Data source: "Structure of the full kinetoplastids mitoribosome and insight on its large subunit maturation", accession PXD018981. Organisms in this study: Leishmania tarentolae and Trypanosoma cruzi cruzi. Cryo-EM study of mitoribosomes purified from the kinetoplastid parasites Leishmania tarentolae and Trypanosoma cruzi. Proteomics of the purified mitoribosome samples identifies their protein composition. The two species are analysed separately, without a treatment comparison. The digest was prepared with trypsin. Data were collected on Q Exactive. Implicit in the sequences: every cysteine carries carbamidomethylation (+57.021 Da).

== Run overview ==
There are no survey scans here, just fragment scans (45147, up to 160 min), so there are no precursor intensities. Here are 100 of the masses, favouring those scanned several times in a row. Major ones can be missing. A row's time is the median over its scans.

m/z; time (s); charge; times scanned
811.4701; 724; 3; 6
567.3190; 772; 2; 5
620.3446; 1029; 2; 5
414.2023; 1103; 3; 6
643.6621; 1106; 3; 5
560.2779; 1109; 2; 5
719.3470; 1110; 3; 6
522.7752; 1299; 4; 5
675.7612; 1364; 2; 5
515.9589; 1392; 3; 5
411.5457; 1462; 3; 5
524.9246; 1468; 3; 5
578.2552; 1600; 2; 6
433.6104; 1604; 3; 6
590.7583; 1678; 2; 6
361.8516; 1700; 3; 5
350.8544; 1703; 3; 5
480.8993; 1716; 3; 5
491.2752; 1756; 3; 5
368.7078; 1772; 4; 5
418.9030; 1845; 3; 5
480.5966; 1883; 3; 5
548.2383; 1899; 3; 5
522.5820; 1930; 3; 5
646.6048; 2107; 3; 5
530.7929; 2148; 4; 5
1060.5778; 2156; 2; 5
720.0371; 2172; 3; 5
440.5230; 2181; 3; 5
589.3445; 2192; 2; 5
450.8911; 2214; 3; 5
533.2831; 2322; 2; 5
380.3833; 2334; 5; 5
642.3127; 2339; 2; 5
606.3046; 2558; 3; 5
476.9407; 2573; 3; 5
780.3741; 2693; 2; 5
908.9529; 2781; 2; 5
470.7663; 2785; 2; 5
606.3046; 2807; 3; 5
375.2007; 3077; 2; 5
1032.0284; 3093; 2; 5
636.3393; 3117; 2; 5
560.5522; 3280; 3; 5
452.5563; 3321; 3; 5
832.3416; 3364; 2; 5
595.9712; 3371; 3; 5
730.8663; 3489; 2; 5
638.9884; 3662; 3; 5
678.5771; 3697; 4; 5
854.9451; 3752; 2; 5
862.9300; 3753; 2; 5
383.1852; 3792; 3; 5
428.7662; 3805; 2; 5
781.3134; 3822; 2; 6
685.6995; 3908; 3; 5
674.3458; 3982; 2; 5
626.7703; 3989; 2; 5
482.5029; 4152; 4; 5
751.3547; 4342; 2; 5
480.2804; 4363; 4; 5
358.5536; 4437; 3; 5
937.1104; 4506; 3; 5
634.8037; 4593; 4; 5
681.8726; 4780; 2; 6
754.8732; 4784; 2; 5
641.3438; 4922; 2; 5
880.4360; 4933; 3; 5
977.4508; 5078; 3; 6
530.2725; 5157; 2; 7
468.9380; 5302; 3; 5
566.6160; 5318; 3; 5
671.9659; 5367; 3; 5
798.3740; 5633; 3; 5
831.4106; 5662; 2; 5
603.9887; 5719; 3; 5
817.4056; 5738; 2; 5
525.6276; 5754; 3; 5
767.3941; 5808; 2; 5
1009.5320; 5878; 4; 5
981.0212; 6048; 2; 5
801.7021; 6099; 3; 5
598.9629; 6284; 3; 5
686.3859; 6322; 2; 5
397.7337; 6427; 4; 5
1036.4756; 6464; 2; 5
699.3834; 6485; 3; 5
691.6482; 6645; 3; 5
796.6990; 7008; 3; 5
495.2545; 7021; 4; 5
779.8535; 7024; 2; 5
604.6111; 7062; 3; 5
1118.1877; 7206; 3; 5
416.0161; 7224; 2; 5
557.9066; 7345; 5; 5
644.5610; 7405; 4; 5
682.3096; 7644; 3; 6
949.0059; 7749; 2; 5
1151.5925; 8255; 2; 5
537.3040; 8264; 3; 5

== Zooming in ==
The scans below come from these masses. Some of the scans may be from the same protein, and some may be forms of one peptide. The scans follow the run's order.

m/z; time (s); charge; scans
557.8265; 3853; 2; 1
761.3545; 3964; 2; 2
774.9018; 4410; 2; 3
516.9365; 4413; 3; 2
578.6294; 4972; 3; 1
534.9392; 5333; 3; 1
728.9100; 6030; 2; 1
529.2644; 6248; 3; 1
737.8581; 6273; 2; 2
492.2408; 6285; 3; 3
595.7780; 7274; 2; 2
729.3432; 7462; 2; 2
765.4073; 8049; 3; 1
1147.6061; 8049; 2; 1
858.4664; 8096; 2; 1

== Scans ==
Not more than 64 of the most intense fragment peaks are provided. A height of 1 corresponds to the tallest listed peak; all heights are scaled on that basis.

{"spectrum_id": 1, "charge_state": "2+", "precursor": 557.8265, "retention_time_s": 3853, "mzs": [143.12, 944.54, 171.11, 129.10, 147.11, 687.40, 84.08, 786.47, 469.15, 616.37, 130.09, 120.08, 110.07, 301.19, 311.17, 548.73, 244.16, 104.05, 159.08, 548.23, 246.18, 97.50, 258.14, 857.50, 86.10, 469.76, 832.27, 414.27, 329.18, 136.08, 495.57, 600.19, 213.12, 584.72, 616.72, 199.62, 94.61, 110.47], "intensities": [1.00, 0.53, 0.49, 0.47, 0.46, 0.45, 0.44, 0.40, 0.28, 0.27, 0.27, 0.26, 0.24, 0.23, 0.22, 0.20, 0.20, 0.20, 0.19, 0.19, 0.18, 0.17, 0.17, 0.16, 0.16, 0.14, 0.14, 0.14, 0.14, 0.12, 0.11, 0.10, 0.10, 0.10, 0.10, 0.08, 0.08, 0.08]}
Fragment annotation: 143.12 a2+; 944.54 y10+; 171.11 b2+; 129.10 y1-H2O+; 147.11 y1+; 687.40 y7+; 84.08 imm(K-NH3); 786.47 y8+; 616.37 y6+; 130.09 y1-NH3+; 301.19 y3+; 311.17 b4-H2O+; 244.16 y2+; 159.08 SA internal; 258.14 b3+; 857.50 y9+; 86.10 imm(L/I); 414.27 y4+; 329.18 b4+
Top candidate: AVSAVATTLGPK (firm, 99%)
Source protein: Chaperonin HSP60, mitochondrial (HSP60, Q95046, Trypanosoma cruzi)

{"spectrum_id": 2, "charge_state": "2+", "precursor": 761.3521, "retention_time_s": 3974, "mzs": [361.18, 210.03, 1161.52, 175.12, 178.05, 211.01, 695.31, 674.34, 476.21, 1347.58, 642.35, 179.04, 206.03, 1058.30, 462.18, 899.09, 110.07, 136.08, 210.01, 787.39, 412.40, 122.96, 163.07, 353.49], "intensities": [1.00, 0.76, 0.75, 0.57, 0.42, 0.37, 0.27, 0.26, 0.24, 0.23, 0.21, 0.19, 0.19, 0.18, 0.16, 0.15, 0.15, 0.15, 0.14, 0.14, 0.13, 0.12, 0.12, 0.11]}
Fragment annotation: -
Top candidate: unassigned

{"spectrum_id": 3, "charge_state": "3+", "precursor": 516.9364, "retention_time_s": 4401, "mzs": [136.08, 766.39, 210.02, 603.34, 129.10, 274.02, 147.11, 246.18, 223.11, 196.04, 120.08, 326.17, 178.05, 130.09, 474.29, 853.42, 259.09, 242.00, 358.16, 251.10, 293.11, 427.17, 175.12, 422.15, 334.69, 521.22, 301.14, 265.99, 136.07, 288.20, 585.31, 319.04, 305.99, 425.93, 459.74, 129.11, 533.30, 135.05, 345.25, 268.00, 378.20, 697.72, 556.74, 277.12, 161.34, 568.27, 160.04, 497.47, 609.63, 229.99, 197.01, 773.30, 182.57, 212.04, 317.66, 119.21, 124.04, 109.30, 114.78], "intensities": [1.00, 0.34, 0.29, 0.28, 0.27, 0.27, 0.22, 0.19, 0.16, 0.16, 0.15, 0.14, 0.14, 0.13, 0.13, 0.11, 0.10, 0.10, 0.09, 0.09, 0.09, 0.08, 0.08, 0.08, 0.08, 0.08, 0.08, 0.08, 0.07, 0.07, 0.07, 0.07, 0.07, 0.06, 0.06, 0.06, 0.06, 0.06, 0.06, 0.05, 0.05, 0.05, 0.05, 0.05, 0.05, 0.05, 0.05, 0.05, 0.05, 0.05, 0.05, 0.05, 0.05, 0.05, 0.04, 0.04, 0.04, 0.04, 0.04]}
Fragment annotation: 136.08 imm(Y); 766.39 y6+; 603.34 y5+; 129.10 b2++; 147.11 y1+; 246.18 y2+; 223.11 YS-CO internal; 120.08 imm(F); 130.09 y1-NH3+; 474.29 y4+; 853.42 y7+; 259.09 EE internal; 358.16 EEV internal; 251.10 YS internal; 293.11 EY internal; 422.15 YEE internal; 521.22 YEEV internal; 533.30 b4+; 345.25 y3+; 277.12 FE internal; 568.27 KFEY internal
Top candidate: KKFEYSYEEVVK (firm, 99%)
Source protein: Uncharacterized protein (C4B63_84g23, A0A2V2UUB6, Trypanosoma cruzi)

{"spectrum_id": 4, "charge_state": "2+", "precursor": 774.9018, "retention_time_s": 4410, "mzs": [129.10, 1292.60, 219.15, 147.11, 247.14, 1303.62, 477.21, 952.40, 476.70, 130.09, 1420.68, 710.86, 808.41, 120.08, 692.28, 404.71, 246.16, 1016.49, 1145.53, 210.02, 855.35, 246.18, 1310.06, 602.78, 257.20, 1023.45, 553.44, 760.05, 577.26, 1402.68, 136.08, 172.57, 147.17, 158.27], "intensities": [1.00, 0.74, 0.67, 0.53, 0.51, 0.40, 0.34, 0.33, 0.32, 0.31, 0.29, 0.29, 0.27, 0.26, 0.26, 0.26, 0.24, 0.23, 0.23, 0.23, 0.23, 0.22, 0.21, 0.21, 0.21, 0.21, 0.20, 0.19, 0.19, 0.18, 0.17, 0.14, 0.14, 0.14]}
Fragment annotation: 129.10 y1-H2O+; 1292.60 y10+; 147.11 y1+; 1303.62 b10+; 130.09 y1-NH3+; 1420.68 y11+; 710.86 y11++; 120.08 imm(F); 1016.49 y8+; 1145.53 y9+; 246.18 y2+; 602.78 b9++; 257.20 b2+; 1402.68 b11+; 136.08 imm(Y)
Top candidate: KKFEYSYEEVVK (firm, 99%)
Source protein: Uncharacterized protein (C4B63_84g23, A0A2V2UUB6, Trypanosoma cruzi)

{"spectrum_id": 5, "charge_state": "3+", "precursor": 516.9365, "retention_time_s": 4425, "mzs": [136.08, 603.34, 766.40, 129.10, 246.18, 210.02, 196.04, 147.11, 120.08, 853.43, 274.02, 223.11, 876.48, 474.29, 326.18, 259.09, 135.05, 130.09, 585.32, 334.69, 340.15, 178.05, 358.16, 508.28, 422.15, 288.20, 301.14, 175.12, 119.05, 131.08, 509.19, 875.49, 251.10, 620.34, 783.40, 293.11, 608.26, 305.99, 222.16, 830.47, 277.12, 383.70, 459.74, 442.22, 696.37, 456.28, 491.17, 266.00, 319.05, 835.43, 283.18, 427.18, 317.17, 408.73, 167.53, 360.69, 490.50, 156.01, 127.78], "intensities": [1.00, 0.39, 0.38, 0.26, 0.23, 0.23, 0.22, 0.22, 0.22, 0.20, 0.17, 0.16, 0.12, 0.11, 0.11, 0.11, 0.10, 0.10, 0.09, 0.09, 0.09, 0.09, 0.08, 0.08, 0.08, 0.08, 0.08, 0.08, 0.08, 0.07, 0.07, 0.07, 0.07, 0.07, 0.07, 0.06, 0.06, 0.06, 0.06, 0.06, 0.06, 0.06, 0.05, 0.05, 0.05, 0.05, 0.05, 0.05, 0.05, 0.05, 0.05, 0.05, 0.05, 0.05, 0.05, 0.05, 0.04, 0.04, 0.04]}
Same precursor as scan 3 and at about the same time. Recurring here: scan 3's b2++, y1+, y2+, y4+, y5+, y6+ and y7+.
Fragment annotation: 136.08 imm(Y); 603.34 y5+; 766.40 y6+; 129.10 b2++; 246.18 y2+; 147.11 y1+; 120.08 imm(F); 853.43 y7+; 223.11 YS-CO internal; 474.29 y4+; 259.09 EE internal; 130.09 y1-NH3+; 585.32 y5-H2O+; 340.15 EEV-H2O internal; 358.16 EEV internal; 422.15 YEE internal; 251.10 YS internal; 783.40 b6+; 293.11 EY internal; 277.12 FE internal; 383.70 y6++; 696.37 b5+; 456.28 y4-H2O+
Top candidate: KKFEYSYEEVVK (firm, 99%)
Source protein: Uncharacterized protein (C4B63_84g23, A0A2V2UUB6, Trypanosoma cruzi)

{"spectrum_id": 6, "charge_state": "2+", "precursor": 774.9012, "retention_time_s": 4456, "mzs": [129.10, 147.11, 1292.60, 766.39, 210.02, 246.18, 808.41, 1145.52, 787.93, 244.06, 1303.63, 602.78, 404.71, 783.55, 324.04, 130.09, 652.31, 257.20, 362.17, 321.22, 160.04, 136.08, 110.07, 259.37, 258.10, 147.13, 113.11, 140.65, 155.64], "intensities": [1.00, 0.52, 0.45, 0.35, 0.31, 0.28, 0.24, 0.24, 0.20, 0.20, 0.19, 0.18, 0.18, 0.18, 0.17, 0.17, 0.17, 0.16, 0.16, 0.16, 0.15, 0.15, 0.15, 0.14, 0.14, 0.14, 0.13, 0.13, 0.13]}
The same neutral mass as scan 5, in a different charge state. Shared peaks include scan 5's y1+, y2+ and y6+.
Fragment annotation: 129.10 y1-H2O+; 147.11 y1+; 1292.60 y10+; 766.39 y6+; 246.18 y2+; 1145.52 y9+; 602.78 b9++; 130.09 y1-NH3+; 652.31 b10++; 257.20 b2+; 136.08 imm(Y)
Top candidate: KKFEYSYEEVVK (firm, 99%)
Source protein: Uncharacterized protein (C4B63_84g23, A0A2V2UUB6, Trypanosoma cruzi)

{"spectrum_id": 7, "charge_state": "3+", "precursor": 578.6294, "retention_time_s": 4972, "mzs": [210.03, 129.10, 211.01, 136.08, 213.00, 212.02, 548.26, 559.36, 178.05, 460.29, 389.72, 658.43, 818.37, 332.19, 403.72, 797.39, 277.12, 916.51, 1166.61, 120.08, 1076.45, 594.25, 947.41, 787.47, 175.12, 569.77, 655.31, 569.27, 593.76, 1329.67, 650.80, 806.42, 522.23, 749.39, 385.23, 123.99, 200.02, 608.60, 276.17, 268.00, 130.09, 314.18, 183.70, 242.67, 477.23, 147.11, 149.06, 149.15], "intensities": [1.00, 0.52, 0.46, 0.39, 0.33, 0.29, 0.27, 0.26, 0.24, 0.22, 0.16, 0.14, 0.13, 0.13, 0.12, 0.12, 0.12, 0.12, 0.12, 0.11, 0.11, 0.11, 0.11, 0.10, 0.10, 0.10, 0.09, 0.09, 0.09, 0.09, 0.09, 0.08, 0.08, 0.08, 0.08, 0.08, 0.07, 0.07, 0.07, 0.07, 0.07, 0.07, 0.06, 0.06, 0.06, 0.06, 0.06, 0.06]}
Fragment annotation: 129.10 y1-H2O+; 136.08 imm(Y); 559.36 y5+; 460.29 y4+; 658.43 y6+; 818.37 b6+; 332.19 y3+; 916.51 y8+; 1166.61 y10+; 120.08 imm(F); 1076.45 b8+; 947.41 b7+; 787.47 y7+; 655.31 b5+; 1329.67 y11+; 385.23 y7-H2O++; 276.17 b2+; 130.09 y1-NH3+; 314.18 y3-H2O+; 147.11 y1+
Top candidate: KFEYSYEEVVKNAK (firm, 99%)
Source protein: Uncharacterized protein (C4B63_84g23, A0A2V2UUB6, Trypanosoma cruzi)

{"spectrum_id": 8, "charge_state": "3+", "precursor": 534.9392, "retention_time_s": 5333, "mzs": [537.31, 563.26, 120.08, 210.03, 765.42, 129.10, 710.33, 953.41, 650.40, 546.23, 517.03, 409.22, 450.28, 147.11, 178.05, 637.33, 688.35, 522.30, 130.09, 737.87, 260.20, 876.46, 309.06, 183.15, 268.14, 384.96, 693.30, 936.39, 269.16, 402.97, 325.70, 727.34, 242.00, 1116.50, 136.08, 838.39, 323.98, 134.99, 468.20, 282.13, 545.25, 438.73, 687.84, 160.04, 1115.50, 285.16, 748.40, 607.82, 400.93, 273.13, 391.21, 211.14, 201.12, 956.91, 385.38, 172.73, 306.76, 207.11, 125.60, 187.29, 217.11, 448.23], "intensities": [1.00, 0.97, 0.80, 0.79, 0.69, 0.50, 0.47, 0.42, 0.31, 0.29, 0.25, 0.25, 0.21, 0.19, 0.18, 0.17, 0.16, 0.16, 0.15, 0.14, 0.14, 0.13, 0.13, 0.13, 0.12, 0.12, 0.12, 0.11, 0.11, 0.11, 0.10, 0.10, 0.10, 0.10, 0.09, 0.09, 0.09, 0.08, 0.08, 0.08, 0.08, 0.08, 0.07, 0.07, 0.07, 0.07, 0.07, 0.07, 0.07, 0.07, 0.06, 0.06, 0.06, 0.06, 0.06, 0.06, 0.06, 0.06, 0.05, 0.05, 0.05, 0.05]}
Fragment annotation: 537.31 y4+; 563.26 b4+; 120.08 imm(F); 765.42 y6+; 129.10 y1-H2O+; 710.33 b5+; 953.41 b7+; 650.40 y5+; 546.23 b4-NH3+; 450.28 y3+; 147.11 y1+; 130.09 y1-NH3+; 737.87 y11++; 876.46 y7-NH3+; 268.14 b2-NH3+; 693.30 b5-NH3+; 936.39 b7-NH3+; 269.16 y4++; 325.70 y5++; 136.08 imm(Y); 468.20 b7-H2O++; 282.13 b4++; 545.25 b4-H2O+; 438.73 y7-NH3++; 285.16 b2+; 748.40 y6-NH3+; 273.13 b4-H2O++; 391.21 SFR internal; 201.12 LS internal; 448.23 b3+
Top candidate: QRYDFQDLSFRK (firm, 99%)
Source protein: Uncharacterized protein (C4B63_84g23, A0A2V2UUB6, Trypanosoma cruzi)

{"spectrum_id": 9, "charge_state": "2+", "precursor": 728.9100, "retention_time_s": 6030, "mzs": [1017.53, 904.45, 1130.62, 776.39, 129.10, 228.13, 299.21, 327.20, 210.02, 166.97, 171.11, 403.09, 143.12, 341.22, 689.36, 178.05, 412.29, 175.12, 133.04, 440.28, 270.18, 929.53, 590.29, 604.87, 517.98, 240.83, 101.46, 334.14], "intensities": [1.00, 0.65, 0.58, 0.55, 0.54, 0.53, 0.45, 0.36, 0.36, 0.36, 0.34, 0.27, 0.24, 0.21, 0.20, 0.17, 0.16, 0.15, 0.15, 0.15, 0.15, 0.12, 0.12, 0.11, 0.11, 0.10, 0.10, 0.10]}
Fragment annotation: 1017.53 y9+; 904.45 y8+; 1130.62 y10+; 776.39 y7+; 228.13 b3+; 299.21 a4+; 327.20 b4+; 171.11 b2+; 143.12 a2+; 689.36 y6+; 412.29 a5+; 175.12 y1+; 440.28 b5+; 270.18 GVI internal; 590.29 y5+
Top candidate: AVGVILQSVAEQSR (firm, 99%)
Source protein: Chaperonin HSP60, mitochondrial (HSP60, Q95046, Trypanosoma cruzi)

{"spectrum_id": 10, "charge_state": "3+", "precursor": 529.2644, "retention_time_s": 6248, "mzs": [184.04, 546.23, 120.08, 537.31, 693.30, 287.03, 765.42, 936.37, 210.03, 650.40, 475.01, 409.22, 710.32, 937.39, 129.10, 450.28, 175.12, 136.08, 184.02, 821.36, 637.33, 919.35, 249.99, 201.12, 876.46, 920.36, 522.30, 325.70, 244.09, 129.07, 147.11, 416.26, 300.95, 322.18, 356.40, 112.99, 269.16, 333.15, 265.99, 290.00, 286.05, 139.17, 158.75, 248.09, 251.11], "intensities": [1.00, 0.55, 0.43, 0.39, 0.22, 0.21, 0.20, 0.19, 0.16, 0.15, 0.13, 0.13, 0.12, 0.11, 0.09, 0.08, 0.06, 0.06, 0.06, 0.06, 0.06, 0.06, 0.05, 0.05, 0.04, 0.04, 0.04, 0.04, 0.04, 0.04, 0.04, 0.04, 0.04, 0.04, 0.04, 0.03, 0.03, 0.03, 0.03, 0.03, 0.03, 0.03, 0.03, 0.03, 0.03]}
Relative to scan 8, this peptide measures about 17.02 Da lighter. The peaks in common include scan 8's y1+, y3+, y4+, y4++, y5+, y5++ and y6+. Shifted by that mass: scan 8's b4+ to 546.23, b5+ to 693.30, b7+ to 936.37.
Fragment annotation: 546.23 b4+; 120.08 imm(F); 537.31 y4+; 693.30 b5+; 765.42 y6+; 936.37 b7+; 650.40 y5+; 129.10 y1-H2O+; 450.28 y3+; 136.08 imm(Y); 821.36 b6+; 919.35 b7-NH3+; 201.12 LS internal; 876.46 y7-NH3+; 325.70 y5++; 244.09 QD internal; 147.11 y1+; 269.16 y4++; 251.11 b2-NH3+
Top candidate: [Gln->pyro-Glu]-QRYDFQDLSFRK (firm, 99%)
Source protein: Uncharacterized protein (C4B63_84g23, A0A2V2UUB6, Trypanosoma cruzi)

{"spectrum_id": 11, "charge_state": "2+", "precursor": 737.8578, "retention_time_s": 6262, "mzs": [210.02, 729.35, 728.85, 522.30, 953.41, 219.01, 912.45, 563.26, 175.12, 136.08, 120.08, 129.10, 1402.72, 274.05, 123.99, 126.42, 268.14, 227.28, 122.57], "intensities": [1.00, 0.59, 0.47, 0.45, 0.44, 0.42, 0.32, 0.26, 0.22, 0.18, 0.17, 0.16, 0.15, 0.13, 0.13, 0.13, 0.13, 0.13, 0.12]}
Compared with scan 8, the neutral mass is about 128.09 Da lighter. The peaks in common include scan 8's b4+ and b7+. Moved by the same mass: that scan's y5+ to 522.30 (y4+ here).
Fragment annotation: 729.35 prec-NH3++; 728.85 prec-H2O++; 522.30 y4+; 953.41 b7+; 912.45 y7+; 563.26 b4+; 175.12 y1+; 136.08 imm(Y); 120.08 imm(F); 268.14 b2-NH3+
Top candidate: QRYDFQDLSFR (good, 90%)
Source protein: Uncharacterized protein (C4B63_84g23, A0A2V2UUB6, Trypanosoma cruzi)

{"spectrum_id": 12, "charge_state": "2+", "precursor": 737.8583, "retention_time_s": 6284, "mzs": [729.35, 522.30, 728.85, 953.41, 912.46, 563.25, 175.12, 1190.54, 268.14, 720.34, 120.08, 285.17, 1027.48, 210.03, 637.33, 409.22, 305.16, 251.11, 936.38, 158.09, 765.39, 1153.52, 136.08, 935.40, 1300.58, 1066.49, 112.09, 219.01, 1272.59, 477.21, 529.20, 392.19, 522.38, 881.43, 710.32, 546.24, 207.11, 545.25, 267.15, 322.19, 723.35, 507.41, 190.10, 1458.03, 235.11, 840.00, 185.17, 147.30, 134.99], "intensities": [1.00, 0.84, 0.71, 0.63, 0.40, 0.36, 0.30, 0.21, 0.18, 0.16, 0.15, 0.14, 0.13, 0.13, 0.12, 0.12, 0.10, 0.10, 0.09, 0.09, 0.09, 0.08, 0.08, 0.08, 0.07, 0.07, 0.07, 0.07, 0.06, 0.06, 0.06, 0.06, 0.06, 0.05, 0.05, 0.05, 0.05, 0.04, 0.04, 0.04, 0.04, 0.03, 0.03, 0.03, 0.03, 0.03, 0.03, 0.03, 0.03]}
The same precursor as scan 11 and at about the same time. The peaks in common include scan 11's b4+, b7+, y1+, y4+ and y7+.
Fragment annotation: 729.35 prec-NH3++; 522.30 y4+; 728.85 prec-H2O++; 953.41 b7+; 912.46 y7+; 563.25 b4+; 175.12 y1+; 1190.54 y9+; 268.14 b2-NH3+; 120.08 imm(F); 285.17 b2+; 1027.48 y8+; 637.33 y5+; 409.22 y3+; 305.16 y2-NH3+; 936.38 b7-NH3+; 158.09 y1-NH3+; 765.39 y6+; 1153.52 b9+; 136.08 imm(Y); 935.40 b7-H2O+; 1300.58 b10+; 1066.49 b8+; 112.09 imm(R-NH3); 1272.59 a10+; 477.21 b7++; 392.19 y3-NH3+; 710.32 b5+; 207.11 SF-CO internal; 267.15 b2-H2O+; 322.19 y2+; 235.11 SF internal
Top candidate: QRYDFQDLSFR (firm, 99%)
Source protein: Uncharacterized protein (C4B63_84g23, A0A2V2UUB6, Trypanosoma cruzi)

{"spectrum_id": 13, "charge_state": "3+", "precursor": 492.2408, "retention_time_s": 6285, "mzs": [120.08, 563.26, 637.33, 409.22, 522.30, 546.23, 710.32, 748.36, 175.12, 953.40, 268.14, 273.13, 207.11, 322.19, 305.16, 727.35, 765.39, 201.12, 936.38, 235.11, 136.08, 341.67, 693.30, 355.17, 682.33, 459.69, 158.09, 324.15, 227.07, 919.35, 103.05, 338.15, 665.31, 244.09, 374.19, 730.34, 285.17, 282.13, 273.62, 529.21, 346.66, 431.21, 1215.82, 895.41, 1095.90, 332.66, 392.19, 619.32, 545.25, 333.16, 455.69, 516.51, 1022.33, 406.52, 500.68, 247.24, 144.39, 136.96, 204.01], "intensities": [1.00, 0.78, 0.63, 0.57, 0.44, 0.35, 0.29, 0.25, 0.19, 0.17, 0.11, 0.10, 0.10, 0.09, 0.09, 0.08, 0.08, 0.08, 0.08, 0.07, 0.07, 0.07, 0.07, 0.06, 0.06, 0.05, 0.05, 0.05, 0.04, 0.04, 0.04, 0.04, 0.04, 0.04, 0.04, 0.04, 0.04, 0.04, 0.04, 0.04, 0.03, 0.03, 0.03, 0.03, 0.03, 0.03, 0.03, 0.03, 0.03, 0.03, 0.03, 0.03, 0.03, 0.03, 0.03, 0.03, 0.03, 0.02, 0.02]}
The same neutral mass as scan 11, in a different charge state and at about the same time. Recurring here: scan 11's b4+, b7+, y1+ and y4+.
Fragment annotation: 120.08 imm(F); 563.26 b4+; 637.33 y5+; 409.22 y3+; 522.30 y4+; 546.23 b4-NH3+; 710.32 b5+; 748.36 y6-NH3+; 175.12 y1+; 953.40 b7+; 268.14 b2-NH3+; 273.13 b4-H2O++; 207.11 SF-CO internal; 322.19 y2+; 305.16 y2-NH3+; 765.39 y6+; 201.12 LS internal; 936.38 b7-NH3+; 235.11 SF internal; 136.08 imm(Y); 693.30 b5-NH3+; 682.33 a5+; 158.09 y1-NH3+; 665.31 y10-NH3++; 244.09 QD internal; 374.19 y6-H2O++; 285.17 b2+; 282.13 b4++; 273.62 b4-NH3++; 346.66 b5-H2O++; 431.21 b3-NH3+; 392.19 y3-NH3+; 619.32 y5-H2O+; 545.25 b4-H2O+
Top candidate: QRYDFQDLSFR (firm, 99%)
Source protein: Uncharacterized protein (C4B63_84g23, A0A2V2UUB6, Trypanosoma cruzi)

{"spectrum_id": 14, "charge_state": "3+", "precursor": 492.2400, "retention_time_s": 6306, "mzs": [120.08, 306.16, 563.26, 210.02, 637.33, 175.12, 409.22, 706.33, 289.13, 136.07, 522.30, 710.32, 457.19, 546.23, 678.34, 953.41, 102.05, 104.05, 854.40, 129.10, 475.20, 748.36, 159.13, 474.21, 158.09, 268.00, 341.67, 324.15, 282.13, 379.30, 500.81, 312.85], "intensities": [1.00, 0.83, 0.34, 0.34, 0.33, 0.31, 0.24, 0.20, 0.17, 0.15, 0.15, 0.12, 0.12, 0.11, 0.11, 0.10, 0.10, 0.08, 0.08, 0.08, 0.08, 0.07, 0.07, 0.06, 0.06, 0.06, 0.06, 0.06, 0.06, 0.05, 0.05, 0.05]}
Same precursor as scan 13 and at about the same time. Shared peaks include that scan's b4+, b4++, b5+, b7+, y1+, y3+, y4+ and y5+.
Fragment annotation: 120.08 imm(F); 563.26 b4+; 637.33 y5+; 175.12 y1+; 409.22 y3+; 136.07 imm(Y); 522.30 y4+; 710.32 b5+; 546.23 b4-NH3+; 953.41 b7+; 748.36 y6-NH3+; 158.09 y1-NH3+; 282.13 b4++
Top candidate: QRYDFQDLSFR (firm, 99%)
Source protein: Uncharacterized protein (C4B63_84g23, A0A2V2UUB6, Trypanosoma cruzi)

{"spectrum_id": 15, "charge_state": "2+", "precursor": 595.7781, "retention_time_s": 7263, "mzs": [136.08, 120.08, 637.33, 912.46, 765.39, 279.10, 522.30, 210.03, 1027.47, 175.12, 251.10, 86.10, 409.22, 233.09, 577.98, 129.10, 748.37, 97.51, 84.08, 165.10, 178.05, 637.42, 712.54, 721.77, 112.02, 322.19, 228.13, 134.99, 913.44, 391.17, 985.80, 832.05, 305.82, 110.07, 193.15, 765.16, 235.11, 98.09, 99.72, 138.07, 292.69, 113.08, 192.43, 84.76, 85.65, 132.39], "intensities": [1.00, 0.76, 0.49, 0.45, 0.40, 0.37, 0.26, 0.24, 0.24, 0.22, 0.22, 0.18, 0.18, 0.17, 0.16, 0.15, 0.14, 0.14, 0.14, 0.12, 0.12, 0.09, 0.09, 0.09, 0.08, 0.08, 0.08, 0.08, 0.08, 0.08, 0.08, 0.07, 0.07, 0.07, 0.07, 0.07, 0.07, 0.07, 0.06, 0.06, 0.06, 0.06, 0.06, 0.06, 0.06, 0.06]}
Against scan 14, the neutral mass is about 284.16 Da lighter. Recurring here: that scan's y1+, y3+, y4+ and y5+. Moved by the same mass: scan 14's b4+ to 279.10 (b2+ here).
Fragment annotation: 136.08 imm(Y); 120.08 imm(F); 637.33 y5+; 912.46 y7+; 765.39 y6+; 279.10 b2+; 522.30 y4+; 1027.47 y8+; 175.12 y1+; 251.10 a2+; 86.10 imm(L/I); 409.22 y3+; 748.37 y6-NH3+; 322.19 y2+
Top candidate: YDFQDLSFR (firm, 99%)
Source protein: Uncharacterized protein (C4B63_84g23, A0A2V2UUB6, Trypanosoma cruzi)

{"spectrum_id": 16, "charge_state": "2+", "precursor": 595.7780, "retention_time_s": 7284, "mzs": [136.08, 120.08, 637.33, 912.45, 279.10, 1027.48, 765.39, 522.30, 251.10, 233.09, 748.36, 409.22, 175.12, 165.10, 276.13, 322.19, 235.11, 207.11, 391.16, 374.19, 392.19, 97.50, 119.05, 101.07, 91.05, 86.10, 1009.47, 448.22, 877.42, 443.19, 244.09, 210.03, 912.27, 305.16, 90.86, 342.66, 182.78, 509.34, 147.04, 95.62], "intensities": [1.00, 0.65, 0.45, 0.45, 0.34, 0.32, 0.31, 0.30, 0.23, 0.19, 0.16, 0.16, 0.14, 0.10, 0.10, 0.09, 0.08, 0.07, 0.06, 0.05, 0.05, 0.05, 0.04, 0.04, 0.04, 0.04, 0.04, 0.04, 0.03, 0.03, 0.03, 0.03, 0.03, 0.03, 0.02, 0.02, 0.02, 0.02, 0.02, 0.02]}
Same precursor as scan 15 and at about the same time. The peaks in common include scan 15's y1+, y2+, y3+, y4+, y5+, y6+, y7+ and y8+.
Fragment annotation: 136.08 imm(Y); 120.08 imm(F); 637.33 y5+; 912.45 y7+; 279.10 b2+; 1027.48 y8+; 765.39 y6+; 522.30 y4+; 251.10 a2+; 748.36 y6-NH3+; 409.22 y3+; 175.12 y1+; 276.13 FQ internal; 322.19 y2+; 235.11 SF internal; 207.11 SF-CO internal; 391.16 DFQ internal; 374.19 y6-H2O++; 392.19 y3-NH3+; 101.07 imm(Q); 86.10 imm(L/I); 1009.47 y8-H2O+; 448.22 y7-NH3++; 244.09 QD internal; 305.16 y2-NH3+
Top candidate: YDFQDLSFR (firm, 99%)
Source protein: Uncharacterized protein (C4B63_84g23, A0A2V2UUB6, Trypanosoma cruzi)

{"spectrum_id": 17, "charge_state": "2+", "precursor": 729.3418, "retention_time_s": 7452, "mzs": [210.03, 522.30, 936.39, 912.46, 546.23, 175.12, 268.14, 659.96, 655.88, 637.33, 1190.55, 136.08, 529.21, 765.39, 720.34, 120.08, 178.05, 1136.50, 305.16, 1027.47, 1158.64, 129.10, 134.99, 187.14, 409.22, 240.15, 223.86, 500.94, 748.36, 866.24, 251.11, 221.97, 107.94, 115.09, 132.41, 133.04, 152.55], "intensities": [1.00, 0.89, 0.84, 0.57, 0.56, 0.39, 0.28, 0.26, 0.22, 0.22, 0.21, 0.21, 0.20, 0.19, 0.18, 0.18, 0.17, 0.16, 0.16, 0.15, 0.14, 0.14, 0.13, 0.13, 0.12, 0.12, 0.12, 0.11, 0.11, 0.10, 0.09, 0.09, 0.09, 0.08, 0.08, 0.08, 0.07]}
Relative to scan 14, the neutral mass is about 17.03 Da lighter. Recurring here: that scan's y1+, y3+, y4+ and y5+. Shifted by that mass: that scan's b4+ to 546.23, b7+ to 936.39.
Fragment annotation: 522.30 y4+; 936.39 b7+; 912.46 y7+; 546.23 b4+; 175.12 y1+; 268.14 b2+; 637.33 y5+; 1190.55 y9+; 136.08 imm(Y); 529.21 b4-NH3+; 765.39 y6+; 720.34 prec-H2O++; 120.08 imm(F); 1136.50 b9+; 305.16 y2-NH3+; 409.22 y3+; 240.15 a2+; 748.36 y6-NH3+; 251.11 b2-NH3+
Top candidate: [Gln->pyro-Glu]-QRYDFQDLSFR (firm, 99%)
Source protein: Uncharacterized protein (C4B63_84g23, A0A2V2UUB6, Trypanosoma cruzi)

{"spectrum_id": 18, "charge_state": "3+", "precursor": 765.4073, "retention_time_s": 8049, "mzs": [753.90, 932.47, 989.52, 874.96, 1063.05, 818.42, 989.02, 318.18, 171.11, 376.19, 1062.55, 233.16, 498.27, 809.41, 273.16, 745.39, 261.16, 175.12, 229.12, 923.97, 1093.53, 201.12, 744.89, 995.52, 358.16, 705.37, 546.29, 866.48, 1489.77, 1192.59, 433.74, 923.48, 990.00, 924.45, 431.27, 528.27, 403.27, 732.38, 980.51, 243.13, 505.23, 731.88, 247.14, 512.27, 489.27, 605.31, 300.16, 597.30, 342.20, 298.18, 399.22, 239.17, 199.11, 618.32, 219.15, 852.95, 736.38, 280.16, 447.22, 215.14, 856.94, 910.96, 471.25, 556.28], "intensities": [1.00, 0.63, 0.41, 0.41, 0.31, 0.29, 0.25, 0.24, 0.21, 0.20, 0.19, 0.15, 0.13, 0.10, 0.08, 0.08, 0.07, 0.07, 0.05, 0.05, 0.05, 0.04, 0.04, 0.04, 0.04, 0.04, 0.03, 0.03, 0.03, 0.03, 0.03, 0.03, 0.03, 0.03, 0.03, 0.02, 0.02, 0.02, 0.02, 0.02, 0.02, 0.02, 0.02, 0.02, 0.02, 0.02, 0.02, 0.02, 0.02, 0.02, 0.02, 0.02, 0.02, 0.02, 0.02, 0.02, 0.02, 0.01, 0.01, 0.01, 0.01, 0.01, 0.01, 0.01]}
Fragment annotation: 753.90 y13++; 932.47 y16++; 989.52 y17++ isotope; 874.96 y15++; 1063.05 y18++ isotope; 818.42 y14++; 989.02 y17++; 318.18 b3+; 171.11 b2+; 376.19 FLD internal; 1062.55 y18++; 233.16 FL-CO internal; 498.27 y8++; 809.41 y14-H2O++; 745.39 y13-NH3++; 261.16 FL internal; 175.12 y1+; 229.12 LD internal; 923.97 y16-NH3++; 1093.53 y9-NH3+; 201.12 TV internal; 744.89 y13-H2O++; 995.52 y8+; 358.16 DLE internal; 705.37 y12++; 546.29 b5+; 866.48 y7+; 1489.77 y13-NH3+; 1192.59 y10-NH3+; 433.74 y7++; 923.48 y16-H2O++; 431.27 b4+; 403.27 a4+; 980.51 y17-NH3++; 243.13 LE internal; 247.14 VF internal; 512.27 PTVVD internal; 489.27 y8-H2O++; 605.31 y10++; 597.30 y5+; 342.20 LDL internal; 298.18 PTV internal; 199.11 PT internal; 219.15 VF-CO internal; 736.38 y6-NH3+; 280.16 PTV-H2O internal; 215.14 LE-CO internal; 471.25 LDLE internal
Top candidate: AVFLDLEPTVVDEIRTGTYR (firm, 99%)
Source protein: Tubulin alpha chain (Q27352, Trypanosoma cruzi)

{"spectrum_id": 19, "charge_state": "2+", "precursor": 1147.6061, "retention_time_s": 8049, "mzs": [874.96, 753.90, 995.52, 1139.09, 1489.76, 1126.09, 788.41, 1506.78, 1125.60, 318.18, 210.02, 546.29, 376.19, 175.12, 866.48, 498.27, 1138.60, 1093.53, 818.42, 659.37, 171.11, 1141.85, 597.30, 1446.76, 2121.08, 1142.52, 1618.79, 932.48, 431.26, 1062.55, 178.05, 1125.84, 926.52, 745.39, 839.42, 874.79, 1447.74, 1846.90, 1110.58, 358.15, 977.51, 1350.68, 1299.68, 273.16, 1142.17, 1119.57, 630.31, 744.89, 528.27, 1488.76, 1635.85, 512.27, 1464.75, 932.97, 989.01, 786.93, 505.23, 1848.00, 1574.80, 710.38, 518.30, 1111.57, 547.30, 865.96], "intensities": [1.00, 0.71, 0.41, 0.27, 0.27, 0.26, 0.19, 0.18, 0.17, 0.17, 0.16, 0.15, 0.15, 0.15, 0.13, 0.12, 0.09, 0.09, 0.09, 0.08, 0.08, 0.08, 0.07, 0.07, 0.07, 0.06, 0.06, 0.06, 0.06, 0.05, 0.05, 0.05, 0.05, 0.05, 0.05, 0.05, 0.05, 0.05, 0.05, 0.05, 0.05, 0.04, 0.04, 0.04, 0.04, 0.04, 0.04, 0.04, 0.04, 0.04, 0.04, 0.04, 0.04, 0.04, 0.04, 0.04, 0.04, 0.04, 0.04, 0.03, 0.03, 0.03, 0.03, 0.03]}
The same neutral mass as scan 18, at another charge and at about the same time. Shared peaks include that scan's y7+, y8+, y13++, y14++, y15++, y16++, y17++ and y18++.
Fragment annotation: 874.96 y15++; 753.90 y13++; 995.52 y8+; 1139.09 prec-NH3++; 1489.76 y13-NH3+; 788.41 b7+; 1506.78 y13+; 318.18 b3+; 546.29 b5+; 376.19 FLD internal; 175.12 y1+; 866.48 y7+; 1138.60 prec-H2O++; 1093.53 y9-NH3+; 818.42 y14++; 659.37 b6+; 171.11 b2+; 597.30 y5+; 1618.79 y14-NH3+; 932.48 y16++; 431.26 b4+; 1062.55 y18++; 745.39 y13-NH3++; 1846.90 y16-NH3+; 977.51 y8-H2O+; 1299.68 b12+; 744.89 y13-H2O++; 1488.76 y13-H2O+; 1635.85 y14+; 512.27 PTVVD internal; 989.01 y17++; 518.30 a5+; 865.96 y15-H2O++
Top candidate: AVFLDLEPTVVDEIRTGTYR (firm, 99%)
Source protein: Tubulin alpha chain (Q27352, Trypanosoma cruzi)

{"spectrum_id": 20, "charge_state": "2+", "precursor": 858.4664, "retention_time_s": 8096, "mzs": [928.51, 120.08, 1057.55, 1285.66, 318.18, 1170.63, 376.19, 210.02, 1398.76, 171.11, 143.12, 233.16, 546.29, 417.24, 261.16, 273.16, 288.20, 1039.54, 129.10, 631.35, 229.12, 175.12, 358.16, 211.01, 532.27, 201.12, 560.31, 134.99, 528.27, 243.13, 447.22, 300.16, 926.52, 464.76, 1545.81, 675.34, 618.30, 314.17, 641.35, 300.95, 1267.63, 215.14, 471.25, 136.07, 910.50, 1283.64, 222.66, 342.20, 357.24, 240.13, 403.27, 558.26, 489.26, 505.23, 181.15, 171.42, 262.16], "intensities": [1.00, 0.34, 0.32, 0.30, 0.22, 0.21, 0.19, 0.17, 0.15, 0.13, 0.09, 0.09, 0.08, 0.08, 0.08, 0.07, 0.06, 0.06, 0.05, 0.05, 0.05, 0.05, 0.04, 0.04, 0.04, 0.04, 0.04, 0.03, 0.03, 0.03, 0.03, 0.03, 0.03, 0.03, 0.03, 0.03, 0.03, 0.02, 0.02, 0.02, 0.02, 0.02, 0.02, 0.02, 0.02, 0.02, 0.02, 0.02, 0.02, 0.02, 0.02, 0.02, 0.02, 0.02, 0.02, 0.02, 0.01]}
Relative to scan 19, the neutral mass is about 578.28 Da lighter. Shared peaks include that scan's b2+, b3+, b5+ and y1+. Shifted by that mass, divided by the ion's charge: scan 19's y7+ to 288.20 (y2+ here), y8+ to 417.24 (y3+ here), y13+ to 928.51 (y8+ here), y13++ to 464.76 (y8++ here), y14+ to 1057.55 (y9+ here).
Fragment annotation: 928.51 y8+; 120.08 imm(F); 1057.55 y9+; 1285.66 y11+; 318.18 b3+; 1170.63 y10+; 376.19 FLD internal; 1398.76 y12+; 171.11 b2+; 143.12 a2+; 233.16 FL-CO internal; 546.29 b5+; 417.24 y3+; 261.16 FL internal; 288.20 y2+; 1039.54 y9-H2O+; 631.35 y5+; 229.12 LD internal; 175.12 y1+; 358.16 DLE internal; 532.27 y4+; 201.12 TV internal; 243.13 LE internal; 464.76 y8++; 1545.81 y13+; 215.14 LE-CO internal; 471.25 LDLE internal; 910.50 y8-H2O+; 342.20 LDL internal
Top candidate: AVFLDLEPTVVDEIR (firm, 99%)
Source protein: Tubulin alpha chain (Q27352, Trypanosoma cruzi)

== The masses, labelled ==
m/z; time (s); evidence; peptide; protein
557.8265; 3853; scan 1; AVSAVATTLGPK; HSP60
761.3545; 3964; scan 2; unassigned; -
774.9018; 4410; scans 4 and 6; KKFEYSYEEVVK; Uncharacterized protein (A0A2V2UUB6)
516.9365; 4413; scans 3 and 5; KKFEYSYEEVVK; Uncharacterized protein (A0A2V2UUB6)
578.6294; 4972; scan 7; KFEYSYEEVVKNAK; Uncharacterized protein (A0A2V2UUB6)
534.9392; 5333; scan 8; QRYDFQDLSFRK; Uncharacterized protein (A0A2V2UUB6)
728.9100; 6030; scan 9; AVGVILQSVAEQSR; HSP60
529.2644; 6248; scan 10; [Gln->pyro-Glu]-QRYDFQDLSFRK; Uncharacterized protein (A0A2V2UUB6)
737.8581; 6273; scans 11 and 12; QRYDFQDLSFR; Uncharacterized protein (A0A2V2UUB6)
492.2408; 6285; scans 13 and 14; QRYDFQDLSFR; Uncharacterized protein (A0A2V2UUB6)
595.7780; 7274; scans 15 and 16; YDFQDLSFR; Uncharacterized protein (A0A2V2UUB6)
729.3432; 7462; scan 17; [Gln->pyro-Glu]-QRYDFQDLSFR; Uncharacterized protein (A0A2V2UUB6)
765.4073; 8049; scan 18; AVFLDLEPTVVDEIRTGTYR; Tubulin alpha chain (Q27352)
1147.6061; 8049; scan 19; AVFLDLEPTVVDEIRTGTYR; Tubulin alpha chain (Q27352)
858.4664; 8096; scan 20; AVFLDLEPTVVDEIR; Tubulin alpha chain (Q27352)

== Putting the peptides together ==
- Scans 1 and 9: 2 peptides of Chaperonin HSP60, mitochondrial (HSP60, Q95046, Trypanosoma cruzi). These scans cover residues 30-41 and 130-143 of its 562 residues.
- Scans 3, 4, 5, 6, 7, 8, 10, 11, 12, 13, 14, 15, 16 and 17: 5 peptides of Uncharacterized protein (C4B63_84g23, A0A2V2UUB6, Trypanosoma cruzi). These scans cover residues 124-149 of its 153 residues.
- Scans 18, 19 and 20: 2 peptides of Tubulin alpha chain (Q27352, Trypanosoma cruzi). These scans cover residues 65-84 of its 451 residues.